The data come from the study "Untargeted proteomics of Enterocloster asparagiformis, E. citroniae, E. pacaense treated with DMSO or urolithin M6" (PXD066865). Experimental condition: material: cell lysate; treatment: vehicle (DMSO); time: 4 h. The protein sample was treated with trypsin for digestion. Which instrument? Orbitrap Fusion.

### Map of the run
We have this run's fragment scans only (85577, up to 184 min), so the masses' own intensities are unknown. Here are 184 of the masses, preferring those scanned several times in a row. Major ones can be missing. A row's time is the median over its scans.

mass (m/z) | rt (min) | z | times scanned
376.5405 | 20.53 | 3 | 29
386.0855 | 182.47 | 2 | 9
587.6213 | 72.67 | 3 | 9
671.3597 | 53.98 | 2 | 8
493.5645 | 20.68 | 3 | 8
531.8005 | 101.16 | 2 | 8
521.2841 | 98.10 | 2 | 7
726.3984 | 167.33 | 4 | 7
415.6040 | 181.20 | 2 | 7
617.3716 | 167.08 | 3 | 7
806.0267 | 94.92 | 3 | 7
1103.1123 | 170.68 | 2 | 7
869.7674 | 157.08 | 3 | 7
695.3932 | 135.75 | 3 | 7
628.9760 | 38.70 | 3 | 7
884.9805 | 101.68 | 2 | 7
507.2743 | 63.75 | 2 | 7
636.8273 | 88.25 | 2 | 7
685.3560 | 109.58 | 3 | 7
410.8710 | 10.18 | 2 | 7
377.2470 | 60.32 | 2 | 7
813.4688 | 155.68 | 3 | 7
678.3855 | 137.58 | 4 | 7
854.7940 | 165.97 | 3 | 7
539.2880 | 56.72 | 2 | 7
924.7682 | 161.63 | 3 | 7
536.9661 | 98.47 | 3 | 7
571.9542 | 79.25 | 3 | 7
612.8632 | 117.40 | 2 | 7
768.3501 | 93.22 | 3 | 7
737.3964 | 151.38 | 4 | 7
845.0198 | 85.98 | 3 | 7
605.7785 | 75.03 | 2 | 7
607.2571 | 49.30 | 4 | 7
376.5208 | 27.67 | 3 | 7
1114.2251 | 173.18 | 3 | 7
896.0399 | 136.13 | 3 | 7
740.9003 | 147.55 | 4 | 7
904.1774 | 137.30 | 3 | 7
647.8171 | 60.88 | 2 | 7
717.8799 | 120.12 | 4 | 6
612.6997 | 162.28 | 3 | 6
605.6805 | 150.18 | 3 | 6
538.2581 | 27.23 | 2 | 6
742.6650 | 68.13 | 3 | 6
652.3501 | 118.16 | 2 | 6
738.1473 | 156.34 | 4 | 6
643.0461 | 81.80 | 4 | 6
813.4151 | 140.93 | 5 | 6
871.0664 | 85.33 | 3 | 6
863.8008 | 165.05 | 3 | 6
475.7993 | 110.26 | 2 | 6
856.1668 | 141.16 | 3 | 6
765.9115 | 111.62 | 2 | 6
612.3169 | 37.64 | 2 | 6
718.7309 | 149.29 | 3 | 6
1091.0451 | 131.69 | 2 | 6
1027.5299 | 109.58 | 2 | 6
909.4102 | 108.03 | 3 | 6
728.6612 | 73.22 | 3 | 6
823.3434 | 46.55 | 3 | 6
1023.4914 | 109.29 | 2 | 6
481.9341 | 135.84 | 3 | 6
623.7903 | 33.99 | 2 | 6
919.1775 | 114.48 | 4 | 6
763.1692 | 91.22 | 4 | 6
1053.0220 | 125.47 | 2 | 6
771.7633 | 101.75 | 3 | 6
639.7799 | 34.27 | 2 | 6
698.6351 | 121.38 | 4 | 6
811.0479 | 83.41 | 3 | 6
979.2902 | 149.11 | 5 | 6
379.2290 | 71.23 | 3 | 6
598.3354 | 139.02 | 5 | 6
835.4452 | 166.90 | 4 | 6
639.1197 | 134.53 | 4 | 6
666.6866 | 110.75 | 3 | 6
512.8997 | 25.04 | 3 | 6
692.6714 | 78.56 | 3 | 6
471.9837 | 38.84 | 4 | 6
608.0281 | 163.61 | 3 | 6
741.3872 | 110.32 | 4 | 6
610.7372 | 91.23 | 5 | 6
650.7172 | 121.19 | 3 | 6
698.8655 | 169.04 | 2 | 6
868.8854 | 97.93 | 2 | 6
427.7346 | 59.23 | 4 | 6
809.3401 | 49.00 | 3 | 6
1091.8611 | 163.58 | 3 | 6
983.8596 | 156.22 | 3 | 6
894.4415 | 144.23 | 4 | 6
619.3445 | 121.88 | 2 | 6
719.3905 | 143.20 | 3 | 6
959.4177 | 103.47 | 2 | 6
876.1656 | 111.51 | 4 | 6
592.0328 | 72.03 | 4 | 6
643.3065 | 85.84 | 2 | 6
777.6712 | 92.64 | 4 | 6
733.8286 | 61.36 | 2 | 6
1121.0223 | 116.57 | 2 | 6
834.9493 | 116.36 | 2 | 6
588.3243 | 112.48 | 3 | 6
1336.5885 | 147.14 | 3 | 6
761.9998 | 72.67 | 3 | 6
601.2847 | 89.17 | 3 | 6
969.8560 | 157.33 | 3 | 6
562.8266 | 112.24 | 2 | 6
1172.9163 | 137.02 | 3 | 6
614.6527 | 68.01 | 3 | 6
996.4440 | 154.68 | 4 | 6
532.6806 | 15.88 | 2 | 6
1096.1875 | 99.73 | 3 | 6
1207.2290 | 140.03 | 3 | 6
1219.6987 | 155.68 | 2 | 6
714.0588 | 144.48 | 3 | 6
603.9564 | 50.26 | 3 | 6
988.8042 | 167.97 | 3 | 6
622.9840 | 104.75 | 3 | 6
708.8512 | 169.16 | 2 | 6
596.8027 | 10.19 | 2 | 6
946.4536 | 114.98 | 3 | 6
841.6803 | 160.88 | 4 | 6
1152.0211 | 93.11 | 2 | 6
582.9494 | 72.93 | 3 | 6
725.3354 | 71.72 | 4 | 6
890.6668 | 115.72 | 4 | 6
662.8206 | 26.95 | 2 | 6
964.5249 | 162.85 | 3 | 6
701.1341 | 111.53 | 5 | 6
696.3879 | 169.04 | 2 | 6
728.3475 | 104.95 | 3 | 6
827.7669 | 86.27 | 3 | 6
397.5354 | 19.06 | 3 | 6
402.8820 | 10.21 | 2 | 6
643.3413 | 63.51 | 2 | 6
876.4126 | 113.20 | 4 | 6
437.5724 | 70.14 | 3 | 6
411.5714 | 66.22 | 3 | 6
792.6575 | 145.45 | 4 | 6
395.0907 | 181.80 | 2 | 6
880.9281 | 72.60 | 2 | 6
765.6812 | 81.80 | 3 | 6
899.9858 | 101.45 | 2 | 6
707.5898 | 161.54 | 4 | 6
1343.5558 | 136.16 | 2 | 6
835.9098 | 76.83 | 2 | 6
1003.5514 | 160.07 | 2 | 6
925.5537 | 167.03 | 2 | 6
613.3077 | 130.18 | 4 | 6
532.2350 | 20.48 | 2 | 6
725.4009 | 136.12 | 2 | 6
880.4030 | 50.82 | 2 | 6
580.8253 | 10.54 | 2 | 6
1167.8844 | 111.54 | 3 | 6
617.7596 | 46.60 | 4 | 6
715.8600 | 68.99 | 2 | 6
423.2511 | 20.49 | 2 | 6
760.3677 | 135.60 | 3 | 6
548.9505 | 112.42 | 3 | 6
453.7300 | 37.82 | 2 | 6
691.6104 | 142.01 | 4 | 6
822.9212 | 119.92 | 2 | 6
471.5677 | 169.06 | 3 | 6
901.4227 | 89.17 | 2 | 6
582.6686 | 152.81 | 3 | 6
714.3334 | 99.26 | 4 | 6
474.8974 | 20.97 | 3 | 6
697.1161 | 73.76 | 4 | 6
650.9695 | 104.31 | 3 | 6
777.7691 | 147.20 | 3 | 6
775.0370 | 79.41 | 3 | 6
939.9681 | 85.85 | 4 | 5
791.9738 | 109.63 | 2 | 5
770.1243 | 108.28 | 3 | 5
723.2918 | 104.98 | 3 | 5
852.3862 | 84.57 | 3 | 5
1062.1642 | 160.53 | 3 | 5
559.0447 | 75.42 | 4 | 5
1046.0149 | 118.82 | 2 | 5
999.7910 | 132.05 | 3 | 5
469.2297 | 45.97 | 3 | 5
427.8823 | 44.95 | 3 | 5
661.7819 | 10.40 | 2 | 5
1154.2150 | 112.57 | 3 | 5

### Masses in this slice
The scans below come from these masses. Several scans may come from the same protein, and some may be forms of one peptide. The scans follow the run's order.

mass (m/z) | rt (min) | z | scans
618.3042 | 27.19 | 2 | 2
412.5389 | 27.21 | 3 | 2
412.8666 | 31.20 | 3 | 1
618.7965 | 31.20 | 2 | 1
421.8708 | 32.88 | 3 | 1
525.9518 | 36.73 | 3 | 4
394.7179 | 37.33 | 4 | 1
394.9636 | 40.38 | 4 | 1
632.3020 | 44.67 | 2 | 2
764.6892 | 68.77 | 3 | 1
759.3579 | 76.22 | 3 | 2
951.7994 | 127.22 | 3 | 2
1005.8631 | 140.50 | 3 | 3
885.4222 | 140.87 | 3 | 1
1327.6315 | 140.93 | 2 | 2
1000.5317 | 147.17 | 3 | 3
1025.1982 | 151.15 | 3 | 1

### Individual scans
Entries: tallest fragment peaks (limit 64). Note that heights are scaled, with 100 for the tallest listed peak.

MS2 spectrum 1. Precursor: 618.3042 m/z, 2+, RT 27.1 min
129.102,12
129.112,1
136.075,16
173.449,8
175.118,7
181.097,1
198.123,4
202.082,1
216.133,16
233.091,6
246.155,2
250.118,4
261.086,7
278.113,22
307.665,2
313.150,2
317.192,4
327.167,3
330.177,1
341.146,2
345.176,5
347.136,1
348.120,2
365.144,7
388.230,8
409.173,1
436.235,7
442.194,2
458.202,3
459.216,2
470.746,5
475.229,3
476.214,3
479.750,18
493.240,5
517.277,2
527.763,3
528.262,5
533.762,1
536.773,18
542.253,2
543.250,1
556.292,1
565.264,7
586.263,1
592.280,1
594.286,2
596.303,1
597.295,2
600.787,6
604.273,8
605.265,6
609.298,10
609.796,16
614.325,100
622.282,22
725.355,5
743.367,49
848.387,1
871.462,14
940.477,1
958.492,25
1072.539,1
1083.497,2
Rank 1: YNSKEPEAAAR
Chance of being right: 99%
Peak assignments:
614.325	y6
743.367	y7
958.492	y9
622.282	b5
278.113	b2
536.773	y10^2
479.750	y9^2
609.796	p-NH3^2
216.133	int(SK)
136.075	immonium Y
871.462	y8
609.298	p-H2O^2
388.230	y4
604.273	b5-H2O
365.144	b3
175.118	y1
261.086	b2-NH3
436.235	y8^2
345.176	int(SKE)
725.355	y7-H2O
493.240	b4
470.746	y9-H2O^2
528.262	y10-NH3^2
198.123	int(SK-H2O)
317.192	y3
250.118	a2
527.763	y10-H2O^2
475.229	b4-H2O
476.214	b4-NH3
327.167	int(SKE-H2O)
459.216	int(NSKE)
246.155	y2
594.286	a5
597.295	y6-NH3
517.277	y5
307.665	y6^2
348.120	b3-NH3
129.112	immonium R
330.177	int(NSK)
202.082	int(NS)
940.477	y9-H2O
1072.539	y10
347.136	b3-H2O

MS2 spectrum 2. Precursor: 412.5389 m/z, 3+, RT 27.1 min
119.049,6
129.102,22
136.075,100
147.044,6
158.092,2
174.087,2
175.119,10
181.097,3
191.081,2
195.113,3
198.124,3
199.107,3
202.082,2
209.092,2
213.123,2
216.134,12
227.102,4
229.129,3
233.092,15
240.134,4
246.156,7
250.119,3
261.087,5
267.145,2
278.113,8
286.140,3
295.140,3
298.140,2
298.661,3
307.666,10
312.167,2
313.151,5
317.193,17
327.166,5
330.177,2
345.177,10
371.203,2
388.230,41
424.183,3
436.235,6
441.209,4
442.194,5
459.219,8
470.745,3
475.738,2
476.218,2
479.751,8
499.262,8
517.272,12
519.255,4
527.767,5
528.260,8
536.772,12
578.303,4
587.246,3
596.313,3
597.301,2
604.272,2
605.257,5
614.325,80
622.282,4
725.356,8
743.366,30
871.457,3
Same neutral mass as scan 1, in a different charge state and at about the same time. Shared peaks include scan 1's y5, y6, y6^2, y7, y8, y8^2, y9^2 and y10^2.
Rank 1: YNSKEPEAAAR
Chance of being right: 99%
Peak assignments:
136.075	immonium Y
614.325	y6
388.230	y4
743.366	y7
317.193	y3
216.134	int(SK)
536.772	y10^2
517.272	y5
175.119	y1
307.666	y6^2
345.177	int(SKE)
499.262	y5-H2O
459.219	int(NSKE)
479.751	y9^2
528.260	y10-NH3^2
725.356	y7-H2O
278.113	b2
246.156	y2
436.235	y8^2
261.087	b2-NH3
527.767	y10-H2O^2
327.166	int(SKE-H2O)
605.257	b5-NH3
622.282	b5
227.102	int(EP)
470.745	y9-H2O^2
199.107	int(EP-CO)
229.129	y2-NH3
198.124	int(SK-H2O)
250.119	a2
596.313	y6-H2O
871.457	y8
298.661	y6-H2O^2
330.177	int(NSK)
202.082	int(NS)
298.140	int(PEA)
476.218	b4-NH3
158.092	y1-NH3
371.203	y4-NH3
597.301	y6-NH3
604.272	b5-H2O
174.087	int(NS-CO)
312.167	int(NSK-H2O)
209.092	int(EP-H2O)

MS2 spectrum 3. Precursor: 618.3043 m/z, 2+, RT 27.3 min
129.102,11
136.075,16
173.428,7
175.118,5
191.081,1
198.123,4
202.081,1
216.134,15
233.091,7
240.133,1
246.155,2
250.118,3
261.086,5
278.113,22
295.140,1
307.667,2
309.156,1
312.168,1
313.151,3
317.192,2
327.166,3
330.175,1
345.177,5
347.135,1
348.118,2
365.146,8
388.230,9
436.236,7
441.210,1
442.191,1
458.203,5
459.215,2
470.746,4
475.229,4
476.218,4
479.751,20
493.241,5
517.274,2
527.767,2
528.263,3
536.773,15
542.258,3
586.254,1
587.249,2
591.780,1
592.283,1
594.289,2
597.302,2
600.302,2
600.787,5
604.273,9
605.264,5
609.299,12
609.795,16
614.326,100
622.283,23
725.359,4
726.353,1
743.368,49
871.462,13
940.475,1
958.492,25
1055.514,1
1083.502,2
Same precursor as scan 1 and at about the same time. Recurring here: scan 1's y6, y6^2, y7, y8, y8^2, y9, y9^2 and y10^2.
Rank 1: YNSKEPEAAAR
Chance of being right: 99%
Peak assignments:
614.326	y6
743.368	y7
958.492	y9
622.283	b5
278.113	b2
479.751	y9^2
609.795	p-NH3^2
136.075	immonium Y
536.773	y10^2
216.134	int(SK)
871.462	y8
609.299	p-H2O^2
388.230	y4
604.273	b5-H2O
365.146	b3
436.236	y8^2
493.241	b4
261.086	b2-NH3
175.118	y1
345.177	int(SKE)
470.746	y9-H2O^2
198.123	int(SK-H2O)
475.229	b4-H2O
725.359	y7-H2O
476.218	b4-NH3
250.118	a2
327.166	int(SKE-H2O)
528.263	y10-NH3^2
307.667	y6^2
594.289	a5
317.192	y3
597.302	y6-NH3
517.274	y5
246.155	y2
527.767	y10-H2O^2
348.118	b3-NH3
940.475	y9-H2O
1055.514	y10-NH3
330.175	int(NSK)
202.081	int(NS)
347.135	b3-H2O
312.168	int(NSK-H2O)

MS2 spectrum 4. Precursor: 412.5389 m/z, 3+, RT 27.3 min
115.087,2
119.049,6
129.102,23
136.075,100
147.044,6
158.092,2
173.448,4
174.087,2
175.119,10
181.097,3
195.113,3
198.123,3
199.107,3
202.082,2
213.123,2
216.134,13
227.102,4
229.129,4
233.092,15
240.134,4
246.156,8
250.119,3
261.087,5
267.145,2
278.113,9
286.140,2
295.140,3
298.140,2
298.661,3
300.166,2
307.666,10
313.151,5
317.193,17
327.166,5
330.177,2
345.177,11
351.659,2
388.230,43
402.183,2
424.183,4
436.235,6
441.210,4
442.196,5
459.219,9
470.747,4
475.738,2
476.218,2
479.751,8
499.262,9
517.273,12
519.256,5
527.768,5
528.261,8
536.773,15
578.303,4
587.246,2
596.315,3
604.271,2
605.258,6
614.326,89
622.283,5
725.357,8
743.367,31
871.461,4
The same precursor as scan 2 and at about the same time. The peaks in common include that scan's y5, y6, y6^2, y7, y8, y8^2, y9^2 and y10^2.
Rank 1: YNSKEPEAAAR
Chance of being right: 99%
Peak assignments:
136.075	immonium Y
614.326	y6
388.230	y4
743.367	y7
317.193	y3
536.773	y10^2
216.134	int(SK)
517.273	y5
345.177	int(SKE)
307.666	y6^2
175.119	y1
459.219	int(NSKE)
499.262	y5-H2O
278.113	b2
479.751	y9^2
725.357	y7-H2O
528.261	y10-NH3^2
246.156	y2
436.235	y8^2
605.258	b5-NH3
527.768	y10-H2O^2
327.166	int(SKE-H2O)
261.087	b2-NH3
622.283	b5
227.102	int(EP)
470.747	y9-H2O^2
871.461	y8
229.129	y2-NH3
198.123	int(SK-H2O)
596.315	y6-H2O
250.119	a2
199.107	int(EP-CO)
298.661	y6-H2O^2
298.140	int(PEA)
330.177	int(NSK)
158.092	y1-NH3
174.087	int(NS-CO)
202.082	int(NS)
604.271	b5-H2O
476.218	b4-NH3
300.166	y3-NH3
351.659	b6-NH3^2

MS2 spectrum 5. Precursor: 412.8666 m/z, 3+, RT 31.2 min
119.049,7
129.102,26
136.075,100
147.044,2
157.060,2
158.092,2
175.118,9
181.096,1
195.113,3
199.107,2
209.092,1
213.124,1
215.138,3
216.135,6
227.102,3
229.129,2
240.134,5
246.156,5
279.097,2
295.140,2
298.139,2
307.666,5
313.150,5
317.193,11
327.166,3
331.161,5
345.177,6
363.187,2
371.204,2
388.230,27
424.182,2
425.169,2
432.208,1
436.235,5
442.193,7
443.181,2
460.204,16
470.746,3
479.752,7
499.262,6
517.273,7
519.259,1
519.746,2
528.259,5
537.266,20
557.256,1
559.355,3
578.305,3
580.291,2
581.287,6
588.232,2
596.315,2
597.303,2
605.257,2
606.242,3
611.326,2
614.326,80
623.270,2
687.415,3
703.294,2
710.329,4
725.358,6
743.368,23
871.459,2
Relative to scan 2, this peptide measures about 0.98 Da heavier. The peaks in common include that scan's y4, y5, y6, y6^2, y7, y8, y8^2 and y9^2. Moved by the same mass, divided by the ion's charge: that scan's b2 to 279.097, b5 to 623.270, y10^2 to 537.266.
Rank 1: YN(deam)SKEPEAAAR
Chance of being right: 99%
Peak assignments:
136.075	immonium Y
614.326	y6
388.230	y4
743.368	y7
537.266	y10^2
460.204	int(N(deam)SKE)
317.193	y3
175.118	y1
479.752	y9^2
517.273	y5
216.135	int(SK)
345.177	int(SKE)
725.358	y7-H2O
499.262	y5-H2O
436.235	y8^2
307.666	y6^2
313.150	int(N(deam)SK-H2O)
528.259	y10-H2O^2
246.156	y2
331.161	int(N(deam)SK)
470.746	y9-H2O^2
327.166	int(SKE-H2O)
606.242	b5-NH3
227.102	int(EP)
279.097	b2
229.129	y2-NH3
596.315	y6-H2O
623.270	b5
158.092	y1-NH3
298.139	int(PEA)
597.303	y6-NH3
605.257	b5-H2O
371.204	y4-NH3
199.107	int(EP-CO)
703.294	b6-NH3
871.459	y8
209.092	int(EP-H2O)

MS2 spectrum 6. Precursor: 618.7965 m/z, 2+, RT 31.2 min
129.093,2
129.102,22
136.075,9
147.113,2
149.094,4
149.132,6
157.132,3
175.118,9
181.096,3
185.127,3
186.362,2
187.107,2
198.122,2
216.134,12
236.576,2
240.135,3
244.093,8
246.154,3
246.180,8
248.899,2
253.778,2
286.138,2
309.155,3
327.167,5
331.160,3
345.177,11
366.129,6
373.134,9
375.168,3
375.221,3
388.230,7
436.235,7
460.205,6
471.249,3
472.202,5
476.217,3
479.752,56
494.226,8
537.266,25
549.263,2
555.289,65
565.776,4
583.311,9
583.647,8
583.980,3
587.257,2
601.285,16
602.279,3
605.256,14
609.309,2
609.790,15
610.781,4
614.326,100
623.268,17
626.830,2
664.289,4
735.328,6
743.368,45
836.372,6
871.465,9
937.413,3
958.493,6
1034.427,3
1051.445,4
Same neutral mass as scan 5, in a different charge state and at about the same time. Shared peaks include scan 5's y2, y4, y6, y7, y8, y8^2, y9^2 and y10^2.
Rank 1: YN(deam)SKEPEAAAR
Chance of being right: 99%
Peak assignments:
614.326	y6
479.752	y9^2
743.368	y7
537.266	y10^2
623.268	b5
609.790	p-H2O^2
605.256	b5-H2O
216.134	int(SK)
345.177	int(SKE)
871.465	y8
175.118	y1
136.075	immonium Y
494.226	b4
388.230	y4
436.235	y8^2
958.493	y9
366.129	b3
460.205	int(N(deam)SKE)
327.167	int(SKE-H2O)
476.217	b4-H2O
246.154	y2
331.160	int(N(deam)SK)
198.122	int(SK-H2O)

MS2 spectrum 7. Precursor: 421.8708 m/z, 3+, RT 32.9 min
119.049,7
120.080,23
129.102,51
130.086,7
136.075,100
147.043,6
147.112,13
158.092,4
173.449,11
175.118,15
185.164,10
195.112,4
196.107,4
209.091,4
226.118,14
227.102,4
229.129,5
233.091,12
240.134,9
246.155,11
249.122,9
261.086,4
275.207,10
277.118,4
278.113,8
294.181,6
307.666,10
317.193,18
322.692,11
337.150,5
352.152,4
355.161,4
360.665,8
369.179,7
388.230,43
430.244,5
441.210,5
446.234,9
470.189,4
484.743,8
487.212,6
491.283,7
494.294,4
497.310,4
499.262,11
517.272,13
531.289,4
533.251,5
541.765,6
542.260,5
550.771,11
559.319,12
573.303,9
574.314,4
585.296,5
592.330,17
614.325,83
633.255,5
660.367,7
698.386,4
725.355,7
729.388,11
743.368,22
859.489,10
Relative to scan 2, this peptide measures about 28.00 Da heavier. Recurring here: that scan's y1, y2, y3, y4, y5, y6, y6^2 and y7. Shifted by that mass, divided by the ion's charge: that scan's y10^2 to 550.771.
Rank 1: YNS(fo)KEPEAAAR
Chance of being right: 80%
Competing matches: YNSK(fo)EPEAAAR, 10%
Peak assignments (best match):
136.075	immonium Y
614.325	y6
388.230	y4
743.368	y7
317.193	y3
175.118	y1
517.272	y5
550.771	y10^2
499.262	y5-H2O
246.155	y2
307.666	y6^2
484.743	y9-H2O^2
278.113	b2
369.179	int(PEAA)
725.355	y7-H2O
487.212	int(NS(fo)KE)
541.765	y10-H2O^2
633.255	b5-NH3
229.129	y2-NH3
542.260	y10-NH3^2
261.086	b2-NH3
227.102	int(EP)
158.092	y1-NH3
209.091	int(EP-H2O)

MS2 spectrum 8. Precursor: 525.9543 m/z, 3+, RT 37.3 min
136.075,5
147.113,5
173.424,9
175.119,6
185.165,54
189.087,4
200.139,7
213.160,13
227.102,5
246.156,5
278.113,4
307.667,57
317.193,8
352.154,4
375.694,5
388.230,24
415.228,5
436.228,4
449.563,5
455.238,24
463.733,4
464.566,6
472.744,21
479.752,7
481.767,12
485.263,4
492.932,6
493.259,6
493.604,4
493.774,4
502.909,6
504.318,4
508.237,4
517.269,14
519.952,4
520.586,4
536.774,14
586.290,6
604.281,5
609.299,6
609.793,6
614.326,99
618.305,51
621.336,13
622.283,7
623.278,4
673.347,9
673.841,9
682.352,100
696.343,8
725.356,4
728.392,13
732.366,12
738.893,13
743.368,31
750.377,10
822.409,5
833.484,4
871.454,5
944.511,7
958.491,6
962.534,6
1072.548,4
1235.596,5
Relative to scan 2, this peptide measures about 340.25 Da heavier. The peaks in common include that scan's y4, y5, y6, y6^2, y7, y8, y9^2 and y10^2. Shifted by that mass: scan 2's b5 to 962.534 (b8 here).
Rank 1: VIKYNSKEPEAAAR
Chance of being right: 99%
Peak assignments:
682.352	y12^2
614.326	y6
307.667	y6^2
185.165	a2
618.305	y11^2
743.368	y7
388.230	y4
455.238	y12^3
536.774	y10^2
517.269	y5
738.893	y13^2
213.160	b2
621.336	b11-H2O^2
481.767	b8^2
673.347	y12-H2O^2
673.841	y12-NH3^2
317.193	y3
479.752	y9^2
944.511	b8-H2O
609.793	y11-NH3^2
492.932	y13^3
609.299	y11-H2O^2
175.119	y1
962.534	b8
958.491	y9
246.156	y2
136.075	immonium Y
871.454	y8
227.102	int(EP)
1235.596	y11
278.113	int(YN)
1072.548	y10
504.318	b4
833.484	b7
725.356	y7-H2O
519.952	p-H2O^3

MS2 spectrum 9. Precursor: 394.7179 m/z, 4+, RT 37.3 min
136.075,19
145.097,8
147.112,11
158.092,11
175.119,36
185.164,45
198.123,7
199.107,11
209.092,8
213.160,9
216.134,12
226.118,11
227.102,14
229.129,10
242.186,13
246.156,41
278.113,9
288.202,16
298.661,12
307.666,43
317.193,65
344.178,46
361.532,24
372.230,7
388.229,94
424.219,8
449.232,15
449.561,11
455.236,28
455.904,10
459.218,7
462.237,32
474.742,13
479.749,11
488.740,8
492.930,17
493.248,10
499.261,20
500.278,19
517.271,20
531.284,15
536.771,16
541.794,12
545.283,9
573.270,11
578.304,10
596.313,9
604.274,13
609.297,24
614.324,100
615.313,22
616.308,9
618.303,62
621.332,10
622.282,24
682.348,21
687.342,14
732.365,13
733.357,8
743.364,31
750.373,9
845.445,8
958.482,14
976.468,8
Same neutral mass as scan 8, at another charge and at about the same time. Recurring here: that scan's y6^2, y7, y9^2, y10^2, y11^2, y12^2, y12^3 and y13^3.
Rank 1: VIKYNSKEPEAAAR
Chance of being right: 99%
Peak assignments:
614.324	y6
388.229	y4
317.193	y3
618.303	y11^2
185.164	a2
307.666	y6^2
246.156	y2
175.119	y1
743.364	y7
455.236	y12^3
609.297	y11-H2O^2
682.348	y12^2
517.271	y5
499.261	y5-H2O
136.075	immonium Y
492.930	y13^3
536.771	y10^2
227.102	int(EP)
242.186	int(IK)
216.134	int(SK)
298.661	y6-H2O^2
199.107	int(EP-CO)
479.749	y9^2
158.092	y1-NH3
229.129	y2-NH3
621.332	b11-H2O^2
596.313	y6-H2O
278.113	int(YN)
213.160	b2
209.092	int(EP-H2O)
198.123	int(SK-H2O)
459.218	int(NSKE)

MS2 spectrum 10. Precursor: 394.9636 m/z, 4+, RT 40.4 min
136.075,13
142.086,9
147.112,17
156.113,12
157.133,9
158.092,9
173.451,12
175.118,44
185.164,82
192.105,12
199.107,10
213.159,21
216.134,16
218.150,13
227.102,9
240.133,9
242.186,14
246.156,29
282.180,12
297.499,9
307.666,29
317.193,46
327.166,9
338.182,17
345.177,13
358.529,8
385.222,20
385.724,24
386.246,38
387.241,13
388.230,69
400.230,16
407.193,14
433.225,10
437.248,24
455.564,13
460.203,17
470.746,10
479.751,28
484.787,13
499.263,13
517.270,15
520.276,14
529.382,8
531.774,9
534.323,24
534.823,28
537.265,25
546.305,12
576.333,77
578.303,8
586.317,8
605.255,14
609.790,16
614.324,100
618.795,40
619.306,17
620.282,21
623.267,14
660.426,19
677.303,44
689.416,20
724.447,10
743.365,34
Compared with scan 9, this peptide measures about 0.98 Da heavier. Shared peaks include scan 9's y2, y3, y4, y5, y6, y6^2, y7 and y9^2. Moved by the same mass, divided by the ion's charge: scan 9's y10^2 to 537.265, y11^2 to 618.795, y12^3 to 455.564.
Rank 1: VIKYN(deam)SKEPEAAAR
Chance of being right: 98%
Peak assignments:
614.324	y6
185.164	a2
388.230	y4
317.193	y3
175.118	y1
618.795	y11^2
743.365	y7
307.666	y6^2
246.156	y2
479.751	y9^2
537.265	y10^2
213.159	b2
460.203	int(N(deam)SKE)
609.790	y11-H2O^2
216.134	int(SK)
517.270	y5
242.186	int(IK)
407.193	int(KYN(deam))
520.276	int(IKYN(deam))
136.075	immonium Y
455.564	y12^3
499.263	y5-H2O
345.177	b6-NH3^2
470.746	y9-H2O^2
199.107	int(EP-CO)
227.102	int(EP)
158.092	y1-NH3

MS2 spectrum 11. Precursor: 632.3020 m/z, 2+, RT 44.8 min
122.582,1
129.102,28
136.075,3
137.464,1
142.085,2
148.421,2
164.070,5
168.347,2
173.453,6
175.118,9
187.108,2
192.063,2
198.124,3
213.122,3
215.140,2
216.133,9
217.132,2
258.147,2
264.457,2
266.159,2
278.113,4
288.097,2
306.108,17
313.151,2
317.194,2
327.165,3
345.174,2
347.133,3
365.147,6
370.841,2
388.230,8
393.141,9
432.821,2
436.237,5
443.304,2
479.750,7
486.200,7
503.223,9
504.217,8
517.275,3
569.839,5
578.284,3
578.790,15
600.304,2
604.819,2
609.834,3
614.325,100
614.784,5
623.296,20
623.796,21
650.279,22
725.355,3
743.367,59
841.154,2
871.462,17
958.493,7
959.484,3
Relative to scan 2, the neutral mass is about 27.99 Da heavier. The peaks in common include that scan's y3, y4, y5, y6, y7, y8, y8^2 and y9^2. Moved by the same mass: scan 2's b2 to 306.108, b5 to 650.279.
Rank 1: (fo)-YNSKEPEAAAR
Chance of being right: 85%
Peak assignments:
614.325	y6
743.367	y7
650.279	b5
623.796	p-H2O^2 13C
623.296	p-H2O^2
306.108	b2
871.462	y8
175.118	y1
216.133	int(SK)
393.141	b3
503.223	b4-H2O
388.230	y4
479.750	y9^2
958.493	y9
365.147	a3
436.237	y8^2
164.070	a1
278.113	a2
198.124	int(SK-H2O)
725.355	y7-H2O
517.275	y5
327.165	int(SKE-H2O)
136.075	immonium Y
317.194	y3
192.063	b1
288.097	b2-H2O
345.174	int(SKE)
258.147	int(KE)

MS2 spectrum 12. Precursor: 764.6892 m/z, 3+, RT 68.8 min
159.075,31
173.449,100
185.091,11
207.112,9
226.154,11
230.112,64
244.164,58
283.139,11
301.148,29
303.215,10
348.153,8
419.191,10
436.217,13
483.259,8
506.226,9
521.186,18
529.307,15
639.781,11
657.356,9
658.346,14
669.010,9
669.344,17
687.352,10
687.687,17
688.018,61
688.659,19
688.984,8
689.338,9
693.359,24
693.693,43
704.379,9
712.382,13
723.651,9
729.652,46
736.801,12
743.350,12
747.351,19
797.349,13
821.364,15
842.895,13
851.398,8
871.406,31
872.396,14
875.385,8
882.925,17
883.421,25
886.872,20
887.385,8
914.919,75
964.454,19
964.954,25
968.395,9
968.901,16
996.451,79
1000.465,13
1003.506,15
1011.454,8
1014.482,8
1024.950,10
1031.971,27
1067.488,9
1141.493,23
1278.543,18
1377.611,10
Rank 1: TGAAYSGGHIVHGC[+58.0055]ANAM[+15.9949]YLPK
Chance of being right: 90%
Peak assignments:
996.451	y18^2
914.919	y17^2
230.112	b3
244.164	y2
159.075	b2
871.406	y16^2
301.148	b4
1031.971	y19^2
964.954	y18-CH4SO^2 13C
883.421	y17-CH4SO^2 13C
1141.493	y10
886.872	b18^2
964.454	y18-CH4SO^2
1278.543	y11
882.925	y17-CH4SO^2
968.901	b19^2 13C
842.895	y15^2
743.350	p-CH4SO^3
226.154	y2-H2O
283.139	b4-H2O
639.781	y11^2
1024.950	b20^2
1377.611	y12
1067.488	y20^2
968.395	b19^2

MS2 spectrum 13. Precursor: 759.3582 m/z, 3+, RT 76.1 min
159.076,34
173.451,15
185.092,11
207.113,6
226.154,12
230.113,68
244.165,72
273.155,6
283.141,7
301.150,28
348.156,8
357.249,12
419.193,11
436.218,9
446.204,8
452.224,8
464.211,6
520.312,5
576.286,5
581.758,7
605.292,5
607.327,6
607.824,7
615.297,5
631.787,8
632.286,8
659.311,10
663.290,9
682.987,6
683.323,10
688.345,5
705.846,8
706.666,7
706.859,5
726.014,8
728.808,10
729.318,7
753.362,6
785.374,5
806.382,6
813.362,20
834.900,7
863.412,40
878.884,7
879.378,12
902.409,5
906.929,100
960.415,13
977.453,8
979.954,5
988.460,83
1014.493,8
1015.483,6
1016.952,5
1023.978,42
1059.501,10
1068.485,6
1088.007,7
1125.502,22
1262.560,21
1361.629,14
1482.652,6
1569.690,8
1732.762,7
Relative to scan 12, this peptide measures about 15.99 Da lighter. Recurring here: that scan's b2, b3, b4 and y2. Shifted by that mass, divided by the ion's charge: scan 12's b18^2 to 878.884, b19^2 to 960.415, b20^2 to 1016.952, y10 to 1125.502, y11 to 1262.560.
Rank 1: TGAAYSGGHIVHGC[+58.0055]ANAMYLPK
Chance of being right: 90%
Peak assignments:
906.929	y17^2
988.460	y18^2
244.165	y2
230.113	b3
1023.978	y19^2
863.412	y16^2
159.076	b2
301.150	b4
1125.502	y10
1262.560	y11
813.362	b17^2
1361.629	y12
960.415	b19^2
357.249	y3
226.154	y2-H2O
683.323	y19^3 13C
1059.501	y20^2
436.218	a5
632.286	y11^2 13C
446.204	b5-H2O
631.787	y11^2
1014.493	b11
283.141	b4-H2O
878.884	b18^2
706.666	y20^3
834.900	y15^2
1088.007	y21^2
273.155	a4
464.211	b5
682.987	y19^3
1068.485	y9
576.286	b12^2
979.954	y18-NH3^2
1016.952	b20^2
520.312	y4

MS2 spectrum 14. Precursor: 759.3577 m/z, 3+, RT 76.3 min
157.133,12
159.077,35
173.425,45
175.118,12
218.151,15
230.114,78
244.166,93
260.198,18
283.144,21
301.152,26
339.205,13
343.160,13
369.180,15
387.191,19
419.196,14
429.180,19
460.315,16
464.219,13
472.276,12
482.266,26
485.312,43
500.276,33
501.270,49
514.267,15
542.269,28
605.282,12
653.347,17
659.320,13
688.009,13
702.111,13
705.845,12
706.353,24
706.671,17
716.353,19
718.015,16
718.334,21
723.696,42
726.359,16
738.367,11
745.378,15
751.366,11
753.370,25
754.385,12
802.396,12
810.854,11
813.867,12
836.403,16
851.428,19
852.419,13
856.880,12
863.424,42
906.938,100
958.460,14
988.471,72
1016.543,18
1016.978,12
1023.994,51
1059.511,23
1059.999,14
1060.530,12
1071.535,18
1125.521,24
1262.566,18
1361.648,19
Same precursor as scan 13 and at about the same time. Shared peaks include scan 13's y11, y12, y16^2, y17^2, y18^2, y19^2, y20^2 and y20^3.
Rank 1: TGAAYSGGHIVHGC[+58.0055]ANAMYLPK
Chance of being right: 90%
Peak assignments:
906.938	y17^2
244.166	y2
230.114	b3
988.471	y18^2
1023.994	y19^2
863.424	y16^2
159.077	b2
301.152	b4
753.370	p-H2O^3
1125.521	y10
1059.511	y20^2
283.144	b4-H2O
1361.648	y12
1262.566	y11
706.671	y20^3
464.219	b5
1016.978	b20^2

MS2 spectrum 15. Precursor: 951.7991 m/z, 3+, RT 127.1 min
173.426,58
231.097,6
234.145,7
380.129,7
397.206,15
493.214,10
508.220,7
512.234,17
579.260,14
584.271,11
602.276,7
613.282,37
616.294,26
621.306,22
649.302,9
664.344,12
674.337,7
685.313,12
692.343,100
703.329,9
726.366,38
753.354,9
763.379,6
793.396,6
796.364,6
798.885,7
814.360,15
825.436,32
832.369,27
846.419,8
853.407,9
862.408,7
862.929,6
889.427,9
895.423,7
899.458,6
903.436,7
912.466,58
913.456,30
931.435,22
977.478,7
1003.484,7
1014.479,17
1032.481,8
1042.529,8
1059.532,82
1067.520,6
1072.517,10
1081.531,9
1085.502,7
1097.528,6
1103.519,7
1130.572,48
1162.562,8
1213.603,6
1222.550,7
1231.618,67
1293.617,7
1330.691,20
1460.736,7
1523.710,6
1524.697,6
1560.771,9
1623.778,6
Rank 1: AKFC[+58.0055]AIPSTSGTATEVTAFSVITDYSK
Chance of being right: 90%
Peak assignments:
692.343	b6
1059.532	y9
1231.618	y11
912.466	y8
1130.572	y10
726.366	y6
613.282	y5
825.436	y7
1330.691	y12
512.234	y4
397.206	y3
579.260	b5
664.344	a6
1072.517	y21-H2O^2
493.214	int(FC[+58.0055]AI)
1081.531	y21^2
889.427	b18-NH3^2
753.354	b15-H2O^2
853.407	b17-H2O^2
1560.771	y14
1162.562	b23-H2O^2
380.129	int(FC[+58.0055]A)
234.145	y2
674.337	b6-H2O
862.408	b17^2
508.220	b4
977.478	b9
1103.519	b11-H2O
1293.617	b13
231.097	int(TE)
1523.710	b15
1213.603	y11-H2O

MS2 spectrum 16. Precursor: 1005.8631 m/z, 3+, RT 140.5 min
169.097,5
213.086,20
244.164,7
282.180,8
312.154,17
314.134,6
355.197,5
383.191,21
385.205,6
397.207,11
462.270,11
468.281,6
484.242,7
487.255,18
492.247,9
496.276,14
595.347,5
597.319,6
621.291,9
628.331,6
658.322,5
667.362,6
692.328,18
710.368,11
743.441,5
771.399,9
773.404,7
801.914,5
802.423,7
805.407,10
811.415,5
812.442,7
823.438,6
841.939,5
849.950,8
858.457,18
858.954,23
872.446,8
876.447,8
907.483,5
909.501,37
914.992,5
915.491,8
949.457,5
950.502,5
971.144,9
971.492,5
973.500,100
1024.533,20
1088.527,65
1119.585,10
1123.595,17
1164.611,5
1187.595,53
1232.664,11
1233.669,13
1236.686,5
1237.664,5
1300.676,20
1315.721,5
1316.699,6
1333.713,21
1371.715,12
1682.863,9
Rank 1: GIKYPLADFNITPDVAIVDPALAETM(ox)PK
Chance of being right: 99%
Peak assignments:
973.500	y9
1088.527	y10
1187.595	y11
909.501	y9-CH4SO
383.191	int(PDVA)
1333.713	b12
213.086	int(PD)
1300.676	y12
1024.533	y10-CH4SO
692.328	y6
487.255	y9^2
1123.595	y11-CH4SO
312.154	int(PDV)
496.276	int(PDVAI)
1233.669	b11 13C
1371.715	y13
397.207	int(PLAD)
1232.664	b11
462.270	b4
1119.585	b10
805.407	y7
492.247	y4
621.291	y5
1682.863	y16
915.491	b17^2 13C
876.447	y8
282.180	b3-NH3
244.164	y2
773.404	b14^2
628.331	y6-CH4SO
314.134	int(TPD)
1316.699	b12-NH3
385.205	int(ALAE)
667.362	b12^2
841.939	y16^2
1236.686	y12-CH4SO
595.347	int(PDVAIV)
914.992	b17^2
169.097	int(PA)
743.441	b7
658.322	int(PLADFN)

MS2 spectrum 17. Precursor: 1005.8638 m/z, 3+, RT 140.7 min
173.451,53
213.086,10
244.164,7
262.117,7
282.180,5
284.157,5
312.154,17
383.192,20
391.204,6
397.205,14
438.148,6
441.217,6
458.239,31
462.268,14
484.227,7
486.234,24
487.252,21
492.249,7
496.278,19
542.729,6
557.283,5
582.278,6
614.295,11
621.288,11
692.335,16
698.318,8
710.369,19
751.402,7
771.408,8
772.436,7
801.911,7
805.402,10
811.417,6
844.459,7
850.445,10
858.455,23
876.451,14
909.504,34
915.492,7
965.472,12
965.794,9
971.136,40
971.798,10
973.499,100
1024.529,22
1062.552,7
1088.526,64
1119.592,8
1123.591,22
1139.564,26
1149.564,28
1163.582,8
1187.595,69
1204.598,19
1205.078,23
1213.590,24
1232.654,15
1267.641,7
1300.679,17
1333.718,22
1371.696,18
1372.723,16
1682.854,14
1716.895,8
Same precursor as scan 16 and at about the same time. The peaks in common include scan 16's y8, y9, y9^2, y10, y11, y12, y13 and y16.
Rank 1: GIKYPLADFNITPDVAIVDPALAETM(ox)PK
Chance of being right: 99%
Peak assignments:
973.499	y9
1187.595	y11
1088.526	y10
909.504	y9-CH4SO
858.455	b16^2
1024.529	y10-CH4SO
1333.718	b12
1123.591	y11-CH4SO
487.252	y9^2
383.192	int(PDVA)
496.278	int(PDVAI)
1371.696	y13
312.154	int(PDV)
1300.679	y12
692.335	y6
1232.654	b11
397.205	int(PLAD)
462.268	b4
1682.854	y16
876.451	y8
621.288	y5
213.086	int(PD)
805.402	y7
1119.592	b10
1163.582	y22-H2O^2
244.164	y2
492.249	y4
262.117	int(FN)
391.204	y3
282.180	b3-NH3

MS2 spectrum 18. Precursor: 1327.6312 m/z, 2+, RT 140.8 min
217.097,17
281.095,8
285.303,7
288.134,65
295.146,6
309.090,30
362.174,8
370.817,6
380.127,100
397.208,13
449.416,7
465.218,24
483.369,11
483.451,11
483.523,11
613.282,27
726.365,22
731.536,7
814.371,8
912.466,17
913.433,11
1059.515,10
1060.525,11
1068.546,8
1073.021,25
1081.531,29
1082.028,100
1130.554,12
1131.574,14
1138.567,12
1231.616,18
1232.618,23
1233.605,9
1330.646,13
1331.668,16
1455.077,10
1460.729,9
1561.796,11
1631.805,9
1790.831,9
Compared with scan 15, the neutral mass is about 199.13 Da lighter. The peaks in common include that scan's y3, y5, y6, y8, y11 and y21^2. Shifted by that mass: scan 15's b4 to 309.090 (b2 here), b5 to 380.127 (b3 here).
Rank 1: FC[+58.0055]AIPSTSGTATEVTAFSVITDYSK
Chance of being right: 90%
Peak assignments:
380.127	b3
309.090	b2
1081.531	y21^2
613.282	y5
1073.021	y21-NH3^2
1232.618	y11 13C
726.365	y6
1231.616	y11
912.466	y8
397.208	y3
1631.805	y15
281.095	a2

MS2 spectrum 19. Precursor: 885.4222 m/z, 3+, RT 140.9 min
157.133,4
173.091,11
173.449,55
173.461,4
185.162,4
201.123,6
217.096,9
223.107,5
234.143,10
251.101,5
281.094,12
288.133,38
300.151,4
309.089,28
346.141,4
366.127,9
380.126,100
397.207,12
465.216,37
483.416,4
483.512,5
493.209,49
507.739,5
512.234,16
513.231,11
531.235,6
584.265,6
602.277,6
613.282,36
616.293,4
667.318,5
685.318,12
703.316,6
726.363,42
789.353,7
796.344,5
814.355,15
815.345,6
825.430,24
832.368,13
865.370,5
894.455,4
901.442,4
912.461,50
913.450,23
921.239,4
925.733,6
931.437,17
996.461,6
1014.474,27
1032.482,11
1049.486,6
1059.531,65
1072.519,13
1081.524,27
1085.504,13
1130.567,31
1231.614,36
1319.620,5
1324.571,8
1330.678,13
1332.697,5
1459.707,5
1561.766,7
Same neutral mass as scan 18, at another charge and at about the same time. Recurring here: scan 18's b2, b3, y3, y5, y6, y8, y11 and y21^2.
Rank 1: FC[+58.0055]AIPSTSGTATEVTAFSVITDYSK
Chance of being right: 90%
Peak assignments:
380.126	b3
1059.531	y9
912.461	y8
493.209	b4
726.363	y6
465.216	a4
1231.614	y11
613.282	y5
1130.567	y10
309.089	b2
1081.524	y21^2
825.430	y7
512.234	y4
1072.519	y21-H2O^2
1330.678	y12
397.207	y3
281.094	a2
173.091	int(TA)
234.143	y2
366.127	int(DYS)
1324.571	b13
201.123	int(VT)
531.235	int(PSTSGT)
251.101	int(YS)
223.107	int(YS-CO)
865.370	b8
346.141	int(C[+58.0055]AI)
894.455	y8-H2O

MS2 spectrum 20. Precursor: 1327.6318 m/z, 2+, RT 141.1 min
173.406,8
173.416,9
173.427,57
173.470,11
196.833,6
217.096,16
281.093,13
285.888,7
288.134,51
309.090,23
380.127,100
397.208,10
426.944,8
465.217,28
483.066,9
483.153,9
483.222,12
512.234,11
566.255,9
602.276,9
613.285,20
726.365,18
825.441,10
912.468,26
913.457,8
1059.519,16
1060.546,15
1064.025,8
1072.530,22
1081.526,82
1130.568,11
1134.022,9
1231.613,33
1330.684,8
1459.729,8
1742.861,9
Same precursor as scan 18 and at about the same time. Recurring here: scan 18's b2, b3, y3, y5, y6, y8, y11 and y21^2.
Rank 1: FC[+58.0055]AIPSTSGTATEVTAFSVITDYSK
Chance of being right: 90%
Peak assignments:
380.127	b3
1081.526	y21^2
1231.613	y11
912.468	y8
309.090	b2
1072.530	y21-H2O^2
613.285	y5
726.365	y6
281.093	a2
1130.568	y10
512.234	y4
397.208	y3
825.441	y7
1459.729	y13
1330.684	y12

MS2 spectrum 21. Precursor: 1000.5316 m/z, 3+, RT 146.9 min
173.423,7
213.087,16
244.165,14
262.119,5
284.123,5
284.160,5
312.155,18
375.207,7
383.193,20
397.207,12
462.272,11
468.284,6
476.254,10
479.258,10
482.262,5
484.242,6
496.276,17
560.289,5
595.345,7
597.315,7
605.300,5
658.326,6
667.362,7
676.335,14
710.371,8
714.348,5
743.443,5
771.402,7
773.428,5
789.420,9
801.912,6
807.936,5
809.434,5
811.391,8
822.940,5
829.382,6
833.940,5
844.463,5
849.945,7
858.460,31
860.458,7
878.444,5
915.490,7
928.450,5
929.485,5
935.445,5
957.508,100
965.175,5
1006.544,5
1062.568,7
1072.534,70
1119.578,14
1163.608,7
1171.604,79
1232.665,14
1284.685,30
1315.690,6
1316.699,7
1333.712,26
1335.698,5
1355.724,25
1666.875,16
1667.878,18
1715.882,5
Relative to scan 16, this peptide measures about 15.99 Da lighter. Recurring here: scan 16's b4, b7, b10, b11, b12, b12^2 and y2. Moved by the same mass: that scan's y4 to 476.254, y5 to 605.300, y6 to 676.335, y7 to 789.420, y8 to 860.458.
Rank 1: GIKYPLADFNITPDVAIVDPALAETMPK
Chance of being right: 99%
Peak assignments:
957.508	y9
1171.604	y11
1072.534	y10
1284.685	y12
1333.712	b12
1355.724	y13
383.193	int(PDVA)
312.155	int(PDV)
1667.878	y16 13C
496.276	int(PDVAI)
213.087	int(PD)
1666.875	y16
1232.665	b11
1119.578	b10
676.335	y6
244.165	y2
397.207	int(PLAD)
462.272	b4
476.254	y4
479.258	y9^2
789.420	y7
667.362	b12^2
1062.568	y20-H2O^2
595.345	int(PDVAIV)
849.945	b16-NH3^2
771.402	y7-H2O
860.458	y8
1316.699	b12-NH3
375.207	y3
658.326	y6-H2O
1315.690	b12-H2O
743.443	b7
833.940	y16^2
482.262	int(PALAE)
822.940	b15^2
605.300	y5
284.123	int(DPA)
262.119	int(FN)
560.289	b10^2
1715.882	b16

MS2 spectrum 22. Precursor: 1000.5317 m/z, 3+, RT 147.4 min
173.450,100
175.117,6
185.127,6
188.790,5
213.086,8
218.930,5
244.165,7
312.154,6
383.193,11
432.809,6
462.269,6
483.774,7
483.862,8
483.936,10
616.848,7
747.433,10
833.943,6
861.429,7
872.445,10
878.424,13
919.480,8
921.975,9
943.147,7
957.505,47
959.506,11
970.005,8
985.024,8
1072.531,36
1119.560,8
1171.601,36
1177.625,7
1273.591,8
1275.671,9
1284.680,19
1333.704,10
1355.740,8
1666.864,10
Same precursor as scan 21. Shared peaks include that scan's b12, y2, y9, y10, y11, y12, y16 and y16^2.
Rank 1: GIKYPLADFNITPDVAIVDPALAETMPK
Chance of being right: 90%
Peak assignments:
957.505	y9
1072.531	y10
1171.601	y11
1284.680	y12
383.193	int(PDVA)
1333.704	b12
1666.864	y16
244.165	y2
833.943	y16^2
462.269	b4
312.154	int(PDV)

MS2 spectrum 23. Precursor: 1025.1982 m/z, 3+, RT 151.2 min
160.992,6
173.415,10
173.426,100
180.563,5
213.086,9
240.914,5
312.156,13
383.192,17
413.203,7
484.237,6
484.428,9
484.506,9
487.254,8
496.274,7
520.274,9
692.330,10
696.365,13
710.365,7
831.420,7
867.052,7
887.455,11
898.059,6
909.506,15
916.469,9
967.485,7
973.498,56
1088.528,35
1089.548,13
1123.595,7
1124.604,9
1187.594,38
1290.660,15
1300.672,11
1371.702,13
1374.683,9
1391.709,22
Rank 1: GIK(cm)YPLADFNITPDVAIVDPALAETM(ox)PK
Chance of being right: 35%
Peak assignments:
973.498	y9
1187.594	y11
1088.528	y10
1391.709	b12
383.192	int(PDVA)
1290.660	b11
909.506	y9-CH4SO
1371.702	y13
696.365	b12^2
312.156	int(PDV)
887.455	b16^2
1300.672	y12
692.330	y6
520.274	b4
1374.683	b12-NH3
213.086	int(PD)
916.469	b8
487.254	y9^2
413.203	int(TPDV)
496.274	int(PDVAI)
1123.595	y11-CH4SO

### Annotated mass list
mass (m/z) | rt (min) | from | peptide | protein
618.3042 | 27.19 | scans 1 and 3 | YNSKEPEAAAR | Iron-containing alcohol dehydrogenase (A0ABV1D474)
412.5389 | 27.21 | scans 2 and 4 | YNSKEPEAAAR | Iron-containing alcohol dehydrogenase (A0ABV1D474)
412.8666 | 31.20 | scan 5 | YN(deam)SKEPEAAAR | Iron-containing alcohol dehydrogenase (A0ABV1D474)
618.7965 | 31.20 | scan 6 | YN(deam)SKEPEAAAR | Iron-containing alcohol dehydrogenase (A0ABV1D474)
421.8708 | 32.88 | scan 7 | YNS(fo)KEPEAAAR (site uncertain) | Iron-containing alcohol dehydrogenase (A0ABV1D474)
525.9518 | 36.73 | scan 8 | VIKYNSKEPEAAAR | Iron-containing alcohol dehydrogenase (A0ABV1D474)
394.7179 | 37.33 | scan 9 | VIKYNSKEPEAAAR | Iron-containing alcohol dehydrogenase (A0ABV1D474)
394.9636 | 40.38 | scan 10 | VIKYN(deam)SKEPEAAAR | Iron-containing alcohol dehydrogenase (A0ABV1D474)
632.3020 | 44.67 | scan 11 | (fo)-YNSKEPEAAAR | Iron-containing alcohol dehydrogenase (A0ABV1D474)
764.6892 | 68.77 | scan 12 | TGAAYSGGHIVHGC[+58.0055]ANAM[+15.9949]YLPK | Iron-containing alcohol dehydrogenase (A0ABV1D474)
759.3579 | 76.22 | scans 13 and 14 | TGAAYSGGHIVHGC[+58.0055]ANAMYLPK | Iron-containing alcohol dehydrogenase (A0ABV1D474)
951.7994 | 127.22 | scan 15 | AKFC[+58.0055]AIPSTSGTATEVTAFSVITDYSK | Iron-containing alcohol dehydrogenase (A0ABV1D474)
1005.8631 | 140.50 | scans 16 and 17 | GIKYPLADFNITPDVAIVDPALAETM(ox)PK | Iron-containing alcohol dehydrogenase (A0ABV1D474)
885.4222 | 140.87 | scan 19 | FC[+58.0055]AIPSTSGTATEVTAFSVITDYSK | Iron-containing alcohol dehydrogenase (A0ABV1D474)
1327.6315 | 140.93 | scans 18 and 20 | FC[+58.0055]AIPSTSGTATEVTAFSVITDYSK | Iron-containing alcohol dehydrogenase (A0ABV1D474)
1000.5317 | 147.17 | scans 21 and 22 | GIKYPLADFNITPDVAIVDPALAETMPK | Iron-containing alcohol dehydrogenase (A0ABV1D474)
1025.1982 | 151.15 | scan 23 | GIK(cm)YPLADFNITPDVAIVDPALAETM(ox)PK (only a guess) | Iron-containing alcohol dehydrogenase (A0ABV1D474), if the peptide is right

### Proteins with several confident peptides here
- Scans 1, 2, 3, 4, 5, 6, 7, 8, 9, 10, 11, 12, 13, 14, 15, 16, 17, 18, 19, 20, 21 and 22: 6 peptides of Iron-containing alcohol dehydrogenase (WMQ36_09375, A0ABV1D474, Enterocloster hominis). These scans cover residues 128-182 and 264-299 of its 395 residues. Scan 23 may belong here too.